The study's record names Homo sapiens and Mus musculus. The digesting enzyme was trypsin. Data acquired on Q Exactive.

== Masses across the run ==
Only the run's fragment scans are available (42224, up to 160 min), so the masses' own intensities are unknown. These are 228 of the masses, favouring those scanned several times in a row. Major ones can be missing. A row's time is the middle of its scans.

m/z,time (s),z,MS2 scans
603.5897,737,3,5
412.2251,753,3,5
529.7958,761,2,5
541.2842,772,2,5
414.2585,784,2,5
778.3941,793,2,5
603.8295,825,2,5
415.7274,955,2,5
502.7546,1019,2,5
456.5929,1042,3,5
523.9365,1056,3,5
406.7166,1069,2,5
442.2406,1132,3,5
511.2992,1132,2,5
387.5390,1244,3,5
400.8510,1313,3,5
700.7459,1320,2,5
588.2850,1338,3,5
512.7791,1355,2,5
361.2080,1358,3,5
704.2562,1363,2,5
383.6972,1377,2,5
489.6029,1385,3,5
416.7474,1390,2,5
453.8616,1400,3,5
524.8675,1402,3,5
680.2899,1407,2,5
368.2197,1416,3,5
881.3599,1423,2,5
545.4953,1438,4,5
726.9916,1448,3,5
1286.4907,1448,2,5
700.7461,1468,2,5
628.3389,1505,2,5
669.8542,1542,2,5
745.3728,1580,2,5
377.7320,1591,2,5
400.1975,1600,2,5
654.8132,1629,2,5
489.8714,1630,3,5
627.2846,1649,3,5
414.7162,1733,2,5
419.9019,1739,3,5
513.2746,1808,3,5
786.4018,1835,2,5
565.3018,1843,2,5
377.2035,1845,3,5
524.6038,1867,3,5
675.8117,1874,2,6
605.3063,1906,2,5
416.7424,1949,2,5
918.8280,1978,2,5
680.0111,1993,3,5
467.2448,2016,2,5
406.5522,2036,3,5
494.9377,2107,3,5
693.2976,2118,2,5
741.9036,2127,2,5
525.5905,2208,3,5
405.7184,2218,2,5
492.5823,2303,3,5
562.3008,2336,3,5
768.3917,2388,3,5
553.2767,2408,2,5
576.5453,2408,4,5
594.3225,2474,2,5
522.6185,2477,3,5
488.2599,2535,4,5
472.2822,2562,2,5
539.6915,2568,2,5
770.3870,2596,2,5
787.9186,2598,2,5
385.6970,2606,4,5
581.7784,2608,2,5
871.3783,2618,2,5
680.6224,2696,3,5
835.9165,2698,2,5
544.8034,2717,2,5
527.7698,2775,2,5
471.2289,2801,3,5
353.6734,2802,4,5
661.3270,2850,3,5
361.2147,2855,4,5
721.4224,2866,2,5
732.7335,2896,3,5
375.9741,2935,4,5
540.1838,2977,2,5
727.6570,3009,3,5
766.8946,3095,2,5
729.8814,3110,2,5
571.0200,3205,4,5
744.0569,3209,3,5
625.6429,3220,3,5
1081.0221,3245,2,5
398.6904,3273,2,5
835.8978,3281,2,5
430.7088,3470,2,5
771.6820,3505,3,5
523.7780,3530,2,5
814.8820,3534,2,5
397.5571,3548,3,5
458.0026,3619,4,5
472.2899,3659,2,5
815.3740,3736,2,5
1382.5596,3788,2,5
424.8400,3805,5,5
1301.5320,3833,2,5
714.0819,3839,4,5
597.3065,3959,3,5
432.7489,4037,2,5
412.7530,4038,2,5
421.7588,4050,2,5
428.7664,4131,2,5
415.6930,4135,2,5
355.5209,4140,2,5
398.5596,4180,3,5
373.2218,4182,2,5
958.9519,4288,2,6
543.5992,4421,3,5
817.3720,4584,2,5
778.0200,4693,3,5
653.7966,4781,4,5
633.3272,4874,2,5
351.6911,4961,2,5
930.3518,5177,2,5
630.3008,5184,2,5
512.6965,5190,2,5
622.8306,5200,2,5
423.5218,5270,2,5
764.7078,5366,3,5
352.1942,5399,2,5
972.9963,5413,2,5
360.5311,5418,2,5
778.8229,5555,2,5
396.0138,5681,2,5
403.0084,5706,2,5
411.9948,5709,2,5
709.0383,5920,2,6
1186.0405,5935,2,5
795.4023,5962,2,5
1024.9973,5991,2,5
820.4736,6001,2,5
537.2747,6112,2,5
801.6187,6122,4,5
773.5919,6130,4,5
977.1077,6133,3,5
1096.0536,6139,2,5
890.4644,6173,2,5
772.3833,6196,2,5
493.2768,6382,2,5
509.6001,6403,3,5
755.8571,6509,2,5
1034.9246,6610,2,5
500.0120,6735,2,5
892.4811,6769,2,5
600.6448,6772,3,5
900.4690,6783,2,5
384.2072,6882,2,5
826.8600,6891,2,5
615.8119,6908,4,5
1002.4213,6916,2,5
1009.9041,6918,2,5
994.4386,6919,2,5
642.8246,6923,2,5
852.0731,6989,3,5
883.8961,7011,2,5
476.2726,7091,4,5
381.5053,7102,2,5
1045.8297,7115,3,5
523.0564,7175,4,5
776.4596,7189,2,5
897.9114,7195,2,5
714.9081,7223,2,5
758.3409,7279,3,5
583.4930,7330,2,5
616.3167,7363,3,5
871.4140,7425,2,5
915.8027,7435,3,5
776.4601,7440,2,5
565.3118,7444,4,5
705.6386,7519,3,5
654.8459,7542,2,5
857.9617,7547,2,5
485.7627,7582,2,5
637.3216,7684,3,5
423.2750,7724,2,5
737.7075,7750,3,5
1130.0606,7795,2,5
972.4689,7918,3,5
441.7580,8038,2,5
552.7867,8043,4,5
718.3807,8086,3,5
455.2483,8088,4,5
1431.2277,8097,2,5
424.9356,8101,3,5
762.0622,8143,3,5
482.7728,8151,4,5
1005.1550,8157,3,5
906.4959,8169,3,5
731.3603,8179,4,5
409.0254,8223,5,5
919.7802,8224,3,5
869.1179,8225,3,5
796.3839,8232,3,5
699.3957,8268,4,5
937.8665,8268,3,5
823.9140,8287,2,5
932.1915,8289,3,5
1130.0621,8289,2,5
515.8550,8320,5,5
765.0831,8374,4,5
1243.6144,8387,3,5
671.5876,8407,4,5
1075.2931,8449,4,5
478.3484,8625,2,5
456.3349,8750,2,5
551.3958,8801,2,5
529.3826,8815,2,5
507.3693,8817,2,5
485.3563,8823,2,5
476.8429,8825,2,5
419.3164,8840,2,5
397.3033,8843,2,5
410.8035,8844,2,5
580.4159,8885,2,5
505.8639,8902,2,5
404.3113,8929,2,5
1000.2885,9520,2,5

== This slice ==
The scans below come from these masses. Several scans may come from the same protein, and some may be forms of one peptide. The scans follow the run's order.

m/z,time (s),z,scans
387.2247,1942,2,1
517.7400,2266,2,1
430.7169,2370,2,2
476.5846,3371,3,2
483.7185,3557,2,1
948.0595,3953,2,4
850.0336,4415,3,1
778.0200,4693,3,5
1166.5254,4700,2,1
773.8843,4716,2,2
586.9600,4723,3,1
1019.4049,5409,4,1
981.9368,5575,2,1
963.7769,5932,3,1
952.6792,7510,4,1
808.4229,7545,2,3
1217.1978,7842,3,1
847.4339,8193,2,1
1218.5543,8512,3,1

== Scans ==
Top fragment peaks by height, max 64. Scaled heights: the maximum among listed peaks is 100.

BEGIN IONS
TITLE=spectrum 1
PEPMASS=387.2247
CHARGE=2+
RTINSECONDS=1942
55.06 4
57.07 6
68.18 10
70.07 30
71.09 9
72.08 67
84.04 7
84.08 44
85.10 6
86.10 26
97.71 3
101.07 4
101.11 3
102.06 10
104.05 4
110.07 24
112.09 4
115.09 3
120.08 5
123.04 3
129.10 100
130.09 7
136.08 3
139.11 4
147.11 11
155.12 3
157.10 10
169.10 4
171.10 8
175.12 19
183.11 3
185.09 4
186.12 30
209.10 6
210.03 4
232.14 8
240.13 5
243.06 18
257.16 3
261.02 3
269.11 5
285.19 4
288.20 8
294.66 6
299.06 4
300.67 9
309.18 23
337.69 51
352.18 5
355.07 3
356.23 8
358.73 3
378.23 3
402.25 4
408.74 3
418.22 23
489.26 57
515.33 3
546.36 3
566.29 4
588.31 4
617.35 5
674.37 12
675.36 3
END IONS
Peaks accounted for: 72.08 imm V | 84.08 imm K-NH3 | 101.11 imm K | 112.09 imm R-NH3 | 129.10 a2 | 157.10 b2 | 175.12 y1 | 186.12 internal GK | 232.14 y2 | 257.16 internal GKA | 285.19 b3 | 300.67 y5-NH3++ | 309.18 y5++ | 337.69 y6++ | 356.23 b4 | 418.22 y3 | 489.26 y4 | 617.35 y5 | 674.37 y6
Matches:
* VGKAWGR 99%

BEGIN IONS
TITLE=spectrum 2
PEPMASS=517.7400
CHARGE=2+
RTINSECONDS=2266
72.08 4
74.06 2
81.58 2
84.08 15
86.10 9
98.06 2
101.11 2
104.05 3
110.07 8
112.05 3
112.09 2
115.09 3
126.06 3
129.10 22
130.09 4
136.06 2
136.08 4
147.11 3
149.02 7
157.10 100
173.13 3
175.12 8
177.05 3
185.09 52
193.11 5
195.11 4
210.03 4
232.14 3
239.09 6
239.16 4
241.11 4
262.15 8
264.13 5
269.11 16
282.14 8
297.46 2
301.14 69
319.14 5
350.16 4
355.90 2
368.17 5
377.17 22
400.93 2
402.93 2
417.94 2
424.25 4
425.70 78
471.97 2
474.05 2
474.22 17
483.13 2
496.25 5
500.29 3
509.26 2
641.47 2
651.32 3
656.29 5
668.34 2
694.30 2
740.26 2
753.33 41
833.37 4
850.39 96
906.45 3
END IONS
Peaks accounted for: 74.06 imm T | 112.09 imm R-NH3 | 136.08 imm Y | 157.10 a2 | 175.12 y1 | 185.09 b2 | 195.11 internal PP | 232.14 y2 | 264.13 b3-H2O | 282.14 b3 | 377.17 y6++ | 425.70 y7++ | 474.22 y8++ | 496.25 y4 | 656.29 y5 | 753.33 y6 | 833.37 y7-NH3 | 850.39 y7
Matches:
* SPPPC[Carbamidomethyl]TYGR 99%

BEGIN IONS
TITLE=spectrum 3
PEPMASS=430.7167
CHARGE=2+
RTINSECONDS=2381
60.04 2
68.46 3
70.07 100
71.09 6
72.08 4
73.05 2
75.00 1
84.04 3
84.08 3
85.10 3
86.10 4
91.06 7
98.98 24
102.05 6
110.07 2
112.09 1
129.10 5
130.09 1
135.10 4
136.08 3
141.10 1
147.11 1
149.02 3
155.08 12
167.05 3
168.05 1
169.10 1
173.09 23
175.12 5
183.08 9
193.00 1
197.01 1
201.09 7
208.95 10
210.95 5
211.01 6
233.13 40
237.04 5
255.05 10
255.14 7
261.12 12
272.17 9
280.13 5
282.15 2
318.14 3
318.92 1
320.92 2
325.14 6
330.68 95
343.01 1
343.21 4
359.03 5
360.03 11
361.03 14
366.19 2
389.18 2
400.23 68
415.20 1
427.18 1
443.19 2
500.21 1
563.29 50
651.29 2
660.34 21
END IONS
Peaks accounted for: 70.07 imm P | 84.04 imm E-H2O | 102.05 a1 | 112.09 imm R-NH3 | 136.08 imm Y | 141.10 internal AP-CO | 169.10 internal AP | 173.09 a2 | 175.12 y1 | 183.08 b2-H2O | 201.09 b2 | 233.13 internal PY-CO | 255.14 y2-NH3 | 261.12 internal PY | 272.17 y2 | 280.13 b3-H2O | 282.15 y5++ | 318.14 internal PYG | 330.68 y6++ | 343.21 y3 | 366.19 y7++ | 389.18 internal APYG | 400.23 y4 | 443.19 b4-H2O | 500.21 b5-H2O | 563.29 y5 | 660.34 y6
Matches:
* EAPYGAPR 99%

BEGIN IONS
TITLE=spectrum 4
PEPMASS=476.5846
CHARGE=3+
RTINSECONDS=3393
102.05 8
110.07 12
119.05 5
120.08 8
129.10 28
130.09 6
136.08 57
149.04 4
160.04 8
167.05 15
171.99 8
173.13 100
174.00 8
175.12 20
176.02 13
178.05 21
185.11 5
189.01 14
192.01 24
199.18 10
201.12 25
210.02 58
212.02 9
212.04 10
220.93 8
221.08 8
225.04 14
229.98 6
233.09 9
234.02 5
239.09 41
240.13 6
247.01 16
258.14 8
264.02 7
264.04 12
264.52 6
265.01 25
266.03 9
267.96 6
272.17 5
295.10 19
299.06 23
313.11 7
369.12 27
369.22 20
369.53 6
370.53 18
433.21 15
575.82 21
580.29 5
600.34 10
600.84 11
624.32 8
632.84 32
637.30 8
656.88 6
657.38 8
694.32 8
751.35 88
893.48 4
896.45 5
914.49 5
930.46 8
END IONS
Peaks accounted for: 102.05 imm E | 136.08 imm Y | 175.12 y1 | 185.11 y3++ | 272.17 y2 | 369.22 y3 | 575.82 y10++ | 624.32 y11-NH3++ | 632.84 y11++ | 893.48 y8
Matches:
* YNTRPLGQEPPR 99%

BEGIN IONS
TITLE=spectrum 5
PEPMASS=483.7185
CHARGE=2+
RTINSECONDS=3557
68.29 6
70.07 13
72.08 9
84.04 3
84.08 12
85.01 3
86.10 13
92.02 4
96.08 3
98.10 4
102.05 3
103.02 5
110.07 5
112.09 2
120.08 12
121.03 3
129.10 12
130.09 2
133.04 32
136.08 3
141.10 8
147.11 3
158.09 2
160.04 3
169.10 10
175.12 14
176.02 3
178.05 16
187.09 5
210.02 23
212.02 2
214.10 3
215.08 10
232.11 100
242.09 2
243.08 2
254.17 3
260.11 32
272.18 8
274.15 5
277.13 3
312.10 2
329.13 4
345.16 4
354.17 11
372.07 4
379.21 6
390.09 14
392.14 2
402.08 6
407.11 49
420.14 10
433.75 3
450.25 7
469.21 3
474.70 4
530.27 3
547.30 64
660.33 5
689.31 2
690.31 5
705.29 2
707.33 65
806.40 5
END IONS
Peaks accounted for: 70.07 imm P | 72.08 imm V | 112.09 imm R-NH3 | 120.08 imm F | 133.04 a1 | 141.10 internal PA-CO | 158.09 y1-NH3 | 169.10 internal PA | 175.12 y1 | 232.11 a2 | 242.09 b2-H2O | 260.11 b2 | 274.15 y5++ | 329.13 internal C[Carbamidomethyl]PA | 354.17 y6++ | 379.21 y3 | 392.14 a3 | 420.14 b3 | 450.25 y4 | 530.27 y5-NH3 | 547.30 y5 | 690.31 y6-NH3 | 707.33 y6 | 806.40 y7
Matches:
* C[Carbamidomethyl]VC[Carbamidomethyl]PAGFR 99%

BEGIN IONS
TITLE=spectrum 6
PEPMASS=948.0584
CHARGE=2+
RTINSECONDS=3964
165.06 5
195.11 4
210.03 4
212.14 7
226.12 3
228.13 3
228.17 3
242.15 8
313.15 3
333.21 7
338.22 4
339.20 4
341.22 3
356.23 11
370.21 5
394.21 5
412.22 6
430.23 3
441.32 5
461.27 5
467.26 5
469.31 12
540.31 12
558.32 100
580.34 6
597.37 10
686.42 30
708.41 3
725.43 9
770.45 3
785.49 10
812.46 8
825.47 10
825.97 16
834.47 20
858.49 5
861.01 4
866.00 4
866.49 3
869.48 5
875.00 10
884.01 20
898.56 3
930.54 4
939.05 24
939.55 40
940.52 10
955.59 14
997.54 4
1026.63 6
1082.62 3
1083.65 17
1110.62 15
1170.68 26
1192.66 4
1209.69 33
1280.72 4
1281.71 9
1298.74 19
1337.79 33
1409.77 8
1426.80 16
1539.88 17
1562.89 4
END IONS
Peaks accounted for: 228.13 internal GLG | 412.22 internal PGLGS | 461.27 y5 | 540.31 y6-H2O | 558.32 y6 | 866.00 b16-H2O++ | 866.49 b16-NH3++ | 875.00 b16++ | 884.01 y16++ | 939.05 prec-H2O++ | 939.55 prec-NH3++ | 1082.62 b9 | 1337.79 b11
Matches:
* KKMMLTHLVVRPGLGSK 90%

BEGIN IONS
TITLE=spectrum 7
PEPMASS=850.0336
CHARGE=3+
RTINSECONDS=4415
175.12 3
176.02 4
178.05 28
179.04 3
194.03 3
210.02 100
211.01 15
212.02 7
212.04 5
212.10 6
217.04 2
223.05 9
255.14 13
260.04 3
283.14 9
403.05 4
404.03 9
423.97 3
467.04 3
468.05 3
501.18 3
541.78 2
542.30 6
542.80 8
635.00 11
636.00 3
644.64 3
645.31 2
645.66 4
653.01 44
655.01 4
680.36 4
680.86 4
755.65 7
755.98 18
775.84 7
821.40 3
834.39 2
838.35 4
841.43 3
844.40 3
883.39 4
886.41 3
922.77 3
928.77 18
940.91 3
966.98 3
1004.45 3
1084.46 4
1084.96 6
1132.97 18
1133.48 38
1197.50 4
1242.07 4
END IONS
Peaks accounted for: 175.12 y1 | 212.10 b3 | 255.14 a4 | 283.14 b4 | 775.84 y13++ | 1004.45 y17++ | 1084.46 y18++ | 1084.96 y18++ 13C | 1132.97 y19++ | 1133.48 y19++ 13C
Matches:
* GPGAPC[Carbamidomethyl]QDVDEC[Carbamidomethyl]ARSPPPC[Carbamidomethyl]TYGR with an M+1 precursor 90%

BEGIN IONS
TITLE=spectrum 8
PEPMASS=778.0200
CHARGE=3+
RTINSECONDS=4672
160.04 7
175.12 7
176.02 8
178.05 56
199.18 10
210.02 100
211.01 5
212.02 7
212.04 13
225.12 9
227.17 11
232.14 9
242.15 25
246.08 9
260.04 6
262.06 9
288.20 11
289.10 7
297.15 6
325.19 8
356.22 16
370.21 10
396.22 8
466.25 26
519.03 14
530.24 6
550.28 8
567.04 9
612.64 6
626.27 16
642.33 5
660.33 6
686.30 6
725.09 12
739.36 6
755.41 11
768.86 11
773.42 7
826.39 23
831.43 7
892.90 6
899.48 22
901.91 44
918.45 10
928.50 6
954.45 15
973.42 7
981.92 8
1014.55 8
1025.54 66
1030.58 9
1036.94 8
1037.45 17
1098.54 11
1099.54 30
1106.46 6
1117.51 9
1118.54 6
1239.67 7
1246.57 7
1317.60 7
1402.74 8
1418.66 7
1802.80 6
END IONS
Peaks accounted for: 175.12 y1 | 225.12 b2-NH3 | 232.14 y2 | 242.15 b2 | 370.21 b3 | 466.25 y4 | 530.24 b4 | 626.27 y5 | 739.36 y6 | 826.39 y7 | 892.90 y16-H2O++ | 901.91 y16++ | 954.45 y8 | 973.42 y17-NH3++ | 981.92 y17++ | 1036.94 y18-H2O++ | 1037.45 y18-NH3++ | 1117.51 y9 | 1246.57 y10 | 1317.60 y11 | 1418.66 y12 | 1802.80 y16
Matches:
* IQQC[Carbamidomethyl]PGTETAEYQSLC[Carbamidomethyl]PHGR 99%

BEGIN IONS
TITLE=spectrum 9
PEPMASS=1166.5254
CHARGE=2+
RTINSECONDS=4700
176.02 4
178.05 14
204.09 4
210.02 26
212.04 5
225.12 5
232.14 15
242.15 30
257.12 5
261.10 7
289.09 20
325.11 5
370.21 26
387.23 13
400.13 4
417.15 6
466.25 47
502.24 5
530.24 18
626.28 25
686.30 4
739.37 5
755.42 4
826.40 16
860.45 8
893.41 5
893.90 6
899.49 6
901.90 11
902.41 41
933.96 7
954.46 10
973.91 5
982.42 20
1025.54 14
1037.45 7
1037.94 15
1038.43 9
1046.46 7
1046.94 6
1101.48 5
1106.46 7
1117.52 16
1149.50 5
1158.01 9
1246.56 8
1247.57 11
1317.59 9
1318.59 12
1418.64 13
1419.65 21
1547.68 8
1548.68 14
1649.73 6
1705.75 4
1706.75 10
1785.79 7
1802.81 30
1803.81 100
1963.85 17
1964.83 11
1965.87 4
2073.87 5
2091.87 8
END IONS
Same neutral mass as scan 8, at another charge and at about the same time. Recurring here: scan 8's y7, y8, y9, y10, y11, y12, y16 and y16++.
Peaks accounted for: 225.12 b2-NH3 | 232.14 y2 | 242.15 b2 | 257.12 internal QQ | 261.10 internal QC[Carbamidomethyl]-CO | 289.09 internal QC[Carbamidomethyl] | 370.21 b3 | 417.15 internal QQC[Carbamidomethyl] | 466.25 y4 | 502.24 a4 | 530.24 b4 | 626.28 y5 | 739.37 y6 | 826.40 y7 | 901.90 y16++ | 954.46 y8 | 1117.52 y9 | 1158.01 prec-NH3++ | 1246.56 y10 | 1247.57 y10 13C | 1317.59 y11 | 1318.59 y11 13C | 1418.64 y12 | 1419.65 y12 13C | 1547.68 y13 | 1548.68 y13 13C | 1705.75 y15 | 1706.75 b15 | 1785.79 y16-NH3 | 1802.81 y16 | 1963.85 b17 | 2073.87 y18-NH3
Matches:
* IQQC[Carbamidomethyl]PGTETAEYQSLC[Carbamidomethyl]PHGR 99%

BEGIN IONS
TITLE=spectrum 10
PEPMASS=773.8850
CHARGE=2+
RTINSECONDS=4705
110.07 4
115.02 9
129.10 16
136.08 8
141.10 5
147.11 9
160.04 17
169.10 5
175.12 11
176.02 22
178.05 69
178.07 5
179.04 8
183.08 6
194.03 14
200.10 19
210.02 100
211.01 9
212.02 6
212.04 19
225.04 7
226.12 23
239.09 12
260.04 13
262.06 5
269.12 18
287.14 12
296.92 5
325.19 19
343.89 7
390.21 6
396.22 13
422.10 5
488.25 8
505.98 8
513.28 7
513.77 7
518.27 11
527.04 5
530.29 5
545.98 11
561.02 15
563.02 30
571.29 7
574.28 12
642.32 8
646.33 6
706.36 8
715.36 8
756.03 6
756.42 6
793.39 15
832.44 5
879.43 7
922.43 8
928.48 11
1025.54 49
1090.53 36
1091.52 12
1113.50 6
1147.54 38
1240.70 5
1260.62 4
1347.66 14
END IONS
Peaks accounted for: 175.12 y1 | 183.08 b2-NH3 | 200.10 b2 | 226.12 internal GPA | 269.12 b3-H2O | 287.14 b3 | 390.21 y3 | 518.27 y5 | 574.28 y11++ | 646.33 y6 | 793.39 y7 | 922.43 y8 | 1090.53 y10 | 1147.54 y11 | 1260.62 y12 | 1347.66 y13
Matches:
* AQSLGPAEFQGASQR 99%

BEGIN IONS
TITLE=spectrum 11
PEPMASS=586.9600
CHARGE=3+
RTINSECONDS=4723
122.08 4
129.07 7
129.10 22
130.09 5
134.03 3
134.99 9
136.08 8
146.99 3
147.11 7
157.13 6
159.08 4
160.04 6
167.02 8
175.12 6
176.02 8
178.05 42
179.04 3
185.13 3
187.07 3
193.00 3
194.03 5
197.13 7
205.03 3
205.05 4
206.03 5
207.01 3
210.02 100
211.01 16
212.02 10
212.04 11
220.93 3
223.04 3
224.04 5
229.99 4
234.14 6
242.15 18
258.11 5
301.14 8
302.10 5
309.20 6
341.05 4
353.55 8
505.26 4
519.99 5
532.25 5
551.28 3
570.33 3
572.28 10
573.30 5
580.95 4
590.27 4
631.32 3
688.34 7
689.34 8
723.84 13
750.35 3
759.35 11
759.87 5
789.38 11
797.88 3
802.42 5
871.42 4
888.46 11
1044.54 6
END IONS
Peaks accounted for: 129.07 b2 | 129.10 y1-H2O | 130.09 y1-NH3 | 147.11 y1 | 242.15 b3 | 258.11 internal AGE | 302.10 internal GED | 551.28 y4 | 573.30 y10++ | 580.95 prec-H2O+++ | 688.34 y5 | 723.84 y13++ | 750.35 y14-H2O++ | 759.35 y14++ | 789.38 y6 | 797.88 b16-H2O++ | 871.42 b10 | 888.46 y7 | 1044.54 y9
Matches:
* GALAGEDTGVVTHEQFK 99%

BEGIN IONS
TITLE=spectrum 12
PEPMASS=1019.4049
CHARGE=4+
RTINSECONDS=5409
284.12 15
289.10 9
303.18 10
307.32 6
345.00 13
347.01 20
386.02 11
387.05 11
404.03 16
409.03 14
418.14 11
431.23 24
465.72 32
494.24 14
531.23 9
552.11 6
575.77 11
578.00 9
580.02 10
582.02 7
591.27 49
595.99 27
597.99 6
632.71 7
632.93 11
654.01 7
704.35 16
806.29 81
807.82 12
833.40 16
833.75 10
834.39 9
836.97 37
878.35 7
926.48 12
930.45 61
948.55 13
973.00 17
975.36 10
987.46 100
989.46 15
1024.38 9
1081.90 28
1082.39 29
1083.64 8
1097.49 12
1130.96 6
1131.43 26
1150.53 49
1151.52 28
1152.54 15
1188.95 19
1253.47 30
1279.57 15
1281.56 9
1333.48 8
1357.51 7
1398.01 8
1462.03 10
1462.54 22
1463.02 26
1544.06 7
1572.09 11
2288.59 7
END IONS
Peaks accounted for: 284.12 internal GPE | 289.10 internal C[Carbamidomethyl]Q | 303.18 y2 | 418.14 internal EC[Carbamidomethyl]Q | 431.23 y4 | 465.72 y8++ | 494.24 y9++ | 531.23 b4 | 575.77 y10++ | 591.27 y5 | 704.35 y6 | 806.29 b6 | 807.82 b14++ | 833.40 y7 | 878.35 b16-NH3++ | 930.45 y8 | 987.46 y9 | 1024.38 b18++ | 1081.90 b19++ | 1131.43 b20++ | 1150.53 y10 | 1188.95 b21++ | 1253.47 b22++ | 1279.57 y11 | 1333.48 b23++ | 1462.03 b25++ | 1462.54 b25++ 13C | 1572.09 b27++
Matches:
* C[Carbamidomethyl]VRDC[Carbamidomethyl]DPGYHAGPEGTC[Carbamidomethyl]DDVDEC[Carbamidomethyl]QEYGPEIC[Carbamidomethyl]GAQR with an M+2 precursor 95%

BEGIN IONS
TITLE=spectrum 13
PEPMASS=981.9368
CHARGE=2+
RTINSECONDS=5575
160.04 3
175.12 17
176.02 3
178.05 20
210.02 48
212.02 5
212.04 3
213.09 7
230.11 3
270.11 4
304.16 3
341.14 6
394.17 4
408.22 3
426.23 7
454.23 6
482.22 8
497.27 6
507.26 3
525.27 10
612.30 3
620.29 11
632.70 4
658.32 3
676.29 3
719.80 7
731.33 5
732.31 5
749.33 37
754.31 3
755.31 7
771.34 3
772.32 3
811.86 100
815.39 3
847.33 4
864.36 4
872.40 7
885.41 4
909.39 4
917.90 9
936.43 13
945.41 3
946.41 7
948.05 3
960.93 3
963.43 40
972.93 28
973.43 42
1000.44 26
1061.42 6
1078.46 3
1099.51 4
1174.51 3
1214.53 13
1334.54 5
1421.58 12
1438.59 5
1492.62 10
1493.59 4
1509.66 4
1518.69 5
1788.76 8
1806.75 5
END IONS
Peaks accounted for: 175.12 y1 | 213.09 internal PD | 270.11 internal GPD | 304.16 y2 | 341.14 b4 | 426.23 a5 | 454.23 b5 | 497.27 a6 | 507.26 b6-H2O | 525.27 b6 | 612.30 b7 | 620.29 y4 | 676.29 y10++ | 719.80 y11++ | 731.33 y5-H2O | 732.31 y5-NH3 | 749.33 y5 | 754.31 b8-H2O | 755.31 y12++ | 772.32 b8 | 811.86 y13++ | 847.33 y6-NH3 | 864.36 y6 | 885.41 b9 | 909.39 y15-NH3++ | 917.90 y15++ | 945.41 y7-H2O | 946.41 y16++ | 963.43 y7 | 972.93 prec-H2O++ | 973.43 prec-NH3++ | 1000.44 b10 | 1061.42 y8-NH3 | 1078.46 y8 | 1099.51 b11 | 1174.51 y9-NH3 | 1214.53 b12 | 1334.54 y10-NH3 | 1421.58 y11-NH3 | 1438.59 y11 | 1492.62 y12-NH3 | 1509.66 y12 | 1788.76 b16
Matches:
* AGPDLASC[Carbamidomethyl]LDVDEC[Carbamidomethyl]RER 99%

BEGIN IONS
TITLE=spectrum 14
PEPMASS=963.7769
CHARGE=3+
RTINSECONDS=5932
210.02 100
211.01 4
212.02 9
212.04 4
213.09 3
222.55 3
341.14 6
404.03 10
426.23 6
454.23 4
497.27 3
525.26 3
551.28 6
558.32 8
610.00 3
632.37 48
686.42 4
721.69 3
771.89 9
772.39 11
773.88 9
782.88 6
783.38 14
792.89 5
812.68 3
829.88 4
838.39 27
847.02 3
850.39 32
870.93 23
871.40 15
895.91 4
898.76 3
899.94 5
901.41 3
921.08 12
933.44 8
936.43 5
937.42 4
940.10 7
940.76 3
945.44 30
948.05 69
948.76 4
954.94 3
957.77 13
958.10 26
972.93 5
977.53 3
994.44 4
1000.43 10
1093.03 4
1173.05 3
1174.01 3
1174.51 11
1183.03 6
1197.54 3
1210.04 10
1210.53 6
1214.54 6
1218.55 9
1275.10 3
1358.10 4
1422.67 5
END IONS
Compared with scan 13, the neutral mass is about 926.45 Da heavier. The peaks in common include that scan's b4, b5, b6, b10 and b12. Shifted by that mass, divided by the ion's charge: that scan's y11++ to 1183.03 (y20++ here), y12++ to 1218.55 (y21++ here), y13++ to 1275.10 (y22++ here).
Peaks accounted for: 341.14 b4 | 426.23 a5 | 454.23 b5 | 497.27 a6 | 525.26 b6 | 551.28 y10++ | 773.88 y13++ | 829.88 y14-NH3++ | 838.39 y14++ | 871.40 y8-NH3 | 895.91 y15++ | 921.08 y24+++ | 936.43 y16-H2O++ | 940.10 y25+++ | 945.44 y9 | 957.77 prec-H2O+++ | 958.10 prec-NH3+++ | 972.93 b17++ | 994.44 y17-NH3++ | 1000.43 b10 | 1174.01 y20-H2O++ | 1174.51 y20-NH3++ | 1183.03 y20++ | 1210.04 y21-NH3++ | 1214.54 b12 | 1218.55 y21++ | 1275.10 y22++ | 1358.10 b25++
Matches:
* AGPDLASC[Carbamidomethyl]LDVDEC[Carbamidomethyl]RERGPALC[Carbamidomethyl]GSQR 90%

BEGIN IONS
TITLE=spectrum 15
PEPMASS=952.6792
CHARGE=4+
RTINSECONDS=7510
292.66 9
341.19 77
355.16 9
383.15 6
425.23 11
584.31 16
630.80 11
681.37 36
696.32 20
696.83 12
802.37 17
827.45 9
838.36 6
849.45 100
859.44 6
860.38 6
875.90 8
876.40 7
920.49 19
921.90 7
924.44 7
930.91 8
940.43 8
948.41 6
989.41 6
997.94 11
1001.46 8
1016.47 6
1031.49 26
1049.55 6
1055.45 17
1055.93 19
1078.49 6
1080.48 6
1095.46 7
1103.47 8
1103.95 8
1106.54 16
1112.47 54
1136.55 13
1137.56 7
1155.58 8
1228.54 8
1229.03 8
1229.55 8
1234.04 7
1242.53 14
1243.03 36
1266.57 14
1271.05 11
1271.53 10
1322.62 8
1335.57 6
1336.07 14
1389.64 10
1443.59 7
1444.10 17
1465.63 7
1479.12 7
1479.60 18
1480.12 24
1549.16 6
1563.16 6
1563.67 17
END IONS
Peaks accounted for: 292.66 y6++ | 341.19 y7++ | 425.23 y9++ | 584.31 y6 | 630.80 b11++ | 681.37 y7 | 696.32 b12++ | 802.37 b14++ | 849.45 y9 | 875.90 b15++ | 920.49 y10 | 940.43 b16++ | 989.41 b17-NH3++ | 997.94 b17++ | 1049.55 y11 | 1055.45 b18++ | 1103.47 b20-H2O++ | 1103.95 b20-NH3++ | 1112.47 b20++ | 1242.53 b22++ | 1243.03 b22++ 13C | 1271.05 b23++ | 1322.62 y14 | 1335.57 b24++ | 1336.07 b24++ 13C | 1443.59 b26++ | 1444.10 b26++ 13C | 1479.12 b27++ | 1563.16 b29++ | 1563.67 b29++ 13C
Matches:
* REAPYGAPRFDMPDFEDDGGPYGESEAPAPPGPGTR with an M+2 precursor 90%

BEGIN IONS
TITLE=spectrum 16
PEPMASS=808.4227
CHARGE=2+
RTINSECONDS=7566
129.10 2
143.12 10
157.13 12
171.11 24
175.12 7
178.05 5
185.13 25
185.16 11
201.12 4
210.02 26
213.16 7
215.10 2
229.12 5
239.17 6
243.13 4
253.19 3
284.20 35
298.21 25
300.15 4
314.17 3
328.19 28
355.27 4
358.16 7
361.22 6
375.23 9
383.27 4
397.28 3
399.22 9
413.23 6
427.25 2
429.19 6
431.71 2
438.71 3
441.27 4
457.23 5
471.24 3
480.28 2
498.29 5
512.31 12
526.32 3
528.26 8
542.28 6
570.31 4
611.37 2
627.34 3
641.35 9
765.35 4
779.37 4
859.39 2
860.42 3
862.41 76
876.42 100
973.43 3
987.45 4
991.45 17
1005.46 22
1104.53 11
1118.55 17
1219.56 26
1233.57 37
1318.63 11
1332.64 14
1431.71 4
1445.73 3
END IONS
Peaks accounted for: 143.12 a2 | 171.11 b2 | 175.12 y1 | 185.16 internal VL-CO | 201.12 internal SI | 213.16 internal VL | 215.10 internal VD | 229.12 internal DL | 243.13 internal LE | 284.20 b3 | 328.19 internal LVD | 355.27 a4 | 358.16 internal DLE | 375.23 y3 | 383.27 b4 | 427.25 internal VLVD | 438.71 y8++ | 441.27 internal LVDL | 457.23 internal VDLE | 480.28 b5-H2O | 498.29 b5 | 611.37 b6 | 779.37 y7 | 859.39 y8-NH3 | 876.42 y8 | 987.45 y9-H2O | 1005.46 y9 | 1118.55 y10 | 1233.57 y11 | 1332.64 y12 | 1445.73 y13
Matches:
* AVLVDLEPGTMDSIR 98%

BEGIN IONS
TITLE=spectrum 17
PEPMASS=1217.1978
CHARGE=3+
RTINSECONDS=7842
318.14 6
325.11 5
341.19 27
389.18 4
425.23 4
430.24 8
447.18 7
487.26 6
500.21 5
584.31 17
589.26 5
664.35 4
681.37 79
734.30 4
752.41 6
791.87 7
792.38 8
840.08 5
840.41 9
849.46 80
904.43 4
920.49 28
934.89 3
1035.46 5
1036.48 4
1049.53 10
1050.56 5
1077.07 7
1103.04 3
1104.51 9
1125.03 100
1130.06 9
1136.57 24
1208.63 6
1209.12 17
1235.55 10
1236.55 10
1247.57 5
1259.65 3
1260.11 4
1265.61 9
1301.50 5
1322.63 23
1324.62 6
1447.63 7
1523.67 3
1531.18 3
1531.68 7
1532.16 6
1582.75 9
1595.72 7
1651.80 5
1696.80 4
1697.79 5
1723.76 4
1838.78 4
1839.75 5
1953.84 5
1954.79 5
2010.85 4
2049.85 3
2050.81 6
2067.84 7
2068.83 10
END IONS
Peaks accounted for: 318.14 internal PYG | 341.19 y7++ | 389.18 internal APYG | 425.23 y9++ | 430.24 y4 | 447.18 internal PYGE | 487.26 y5 | 500.21 b5-H2O | 584.31 y6 | 589.26 b6 | 664.35 y7-NH3 | 681.37 y7 | 752.41 y8 | 791.87 y16++ | 792.38 y16++ 13C | 849.46 y9 | 920.49 y10 | 1049.53 y11 | 1104.51 b10 | 1136.57 y12 | 1235.55 b11 | 1236.55 b11 13C | 1265.61 y13 | 1322.63 y14 | 1447.63 b13 | 1531.18 y29++ | 1531.68 y29++ 13C | 1582.75 y16 | 1696.80 y18 | 1697.79 y18 13C | 1723.76 b15 | 1838.78 b16 | 2049.85 b19-H2O | 2050.81 b19-NH3 | 2067.84 b19
Matches:
* EAPYGAPRFDMPDFEDDGGPYGESEAPAPPGPGTR 99%

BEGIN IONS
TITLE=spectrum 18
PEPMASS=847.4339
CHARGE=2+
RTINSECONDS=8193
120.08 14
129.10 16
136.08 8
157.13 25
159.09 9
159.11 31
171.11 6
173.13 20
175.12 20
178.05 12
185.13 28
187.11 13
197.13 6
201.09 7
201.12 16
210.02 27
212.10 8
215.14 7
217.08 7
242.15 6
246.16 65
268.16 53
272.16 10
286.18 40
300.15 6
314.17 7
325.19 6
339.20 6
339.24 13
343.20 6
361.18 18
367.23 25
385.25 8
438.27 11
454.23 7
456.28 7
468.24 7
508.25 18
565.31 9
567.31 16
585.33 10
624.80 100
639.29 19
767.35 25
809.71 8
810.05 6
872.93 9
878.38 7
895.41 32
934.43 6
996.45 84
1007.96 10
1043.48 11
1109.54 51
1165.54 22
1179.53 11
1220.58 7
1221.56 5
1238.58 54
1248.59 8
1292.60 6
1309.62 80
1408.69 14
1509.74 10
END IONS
Peaks accounted for: none made
Matches: none found

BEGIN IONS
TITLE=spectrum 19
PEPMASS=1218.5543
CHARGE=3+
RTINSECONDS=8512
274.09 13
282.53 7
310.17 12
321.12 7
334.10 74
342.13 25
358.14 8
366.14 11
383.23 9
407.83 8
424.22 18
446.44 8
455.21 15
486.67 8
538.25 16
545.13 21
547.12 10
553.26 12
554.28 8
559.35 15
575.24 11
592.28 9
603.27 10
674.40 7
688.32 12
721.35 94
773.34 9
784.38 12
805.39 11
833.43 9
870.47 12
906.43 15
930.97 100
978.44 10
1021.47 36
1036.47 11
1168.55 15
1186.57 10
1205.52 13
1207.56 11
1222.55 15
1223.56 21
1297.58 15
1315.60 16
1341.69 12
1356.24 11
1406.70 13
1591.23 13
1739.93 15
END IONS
Peaks accounted for: none made
Matches: no confident match

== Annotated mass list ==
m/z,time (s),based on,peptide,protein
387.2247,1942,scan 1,VGKAWGR,LTBP4
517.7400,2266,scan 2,SPPPC[Carbamidomethyl]TYGR,LTBP4
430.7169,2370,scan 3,EAPYGAPR,LTBP4
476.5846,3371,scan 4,YNTRPLGQEPPR,LTBP4
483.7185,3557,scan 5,C[Carbamidomethyl]VC[Carbamidomethyl]PAGFR,LTBP4
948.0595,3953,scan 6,KKMMLTHLVVRPGLGSK,CHD4
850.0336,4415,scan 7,GPGAPC[Carbamidomethyl]QDVDEC[Carbamidomethyl]ARSPPPC[Carbamidomethyl]TYGR with an M+1 precursor,LTBP4
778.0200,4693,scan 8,IQQC[Carbamidomethyl]PGTETAEYQSLC[Carbamidomethyl]PHGR,LTBP4
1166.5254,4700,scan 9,IQQC[Carbamidomethyl]PGTETAEYQSLC[Carbamidomethyl]PHGR,LTBP4
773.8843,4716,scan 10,AQSLGPAEFQGASQR,PAK6
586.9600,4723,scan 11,GALAGEDTGVVTHEQFK,PAK6
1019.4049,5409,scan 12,C[Carbamidomethyl]VRDC[Carbamidomethyl]DPGYHAGPEGTC[Carbamidomethyl]DDVDEC[Carbamidomethyl]QEYGPEIC[Carbamidomethyl]GAQR with an M+2 precursor,LTBP4
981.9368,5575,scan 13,AGPDLASC[Carbamidomethyl]LDVDEC[Carbamidomethyl]RER,LTBP4
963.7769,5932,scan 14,AGPDLASC[Carbamidomethyl]LDVDEC[Carbamidomethyl]RERGPALC[Carbamidomethyl]GSQR,LTBP4
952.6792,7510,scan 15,REAPYGAPRFDMPDFEDDGGPYGESEAPAPPGPGTR with an M+2 precursor,LTBP4
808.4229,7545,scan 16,AVLVDLEPGTMDSIR,TUBB1
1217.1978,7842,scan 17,EAPYGAPRFDMPDFEDDGGPYGESEAPAPPGPGTR,LTBP4
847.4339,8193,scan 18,no label,-
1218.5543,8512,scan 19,no label,-

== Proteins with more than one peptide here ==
- Scans 1, 2, 3, 4, 5, 7, 8, 9, 12, 13, 14, 15 and 17: 12 peptides of Latent-transforming growth factor beta-binding protein 4 (LTBP4, Q8N2S1). These scans cover residues 436-442, 474-485, 696-703, 745-767, 952-977, 987-1021, 1220-1239 and 1462-1497 of its 1624 residues.
- Scans 10 and 11: 2 peptides of Serine/threonine-protein kinase PAK 6 (PAK6, Q9NQU5). These scans cover residues 177-191 and 375-391 of its 681 residues.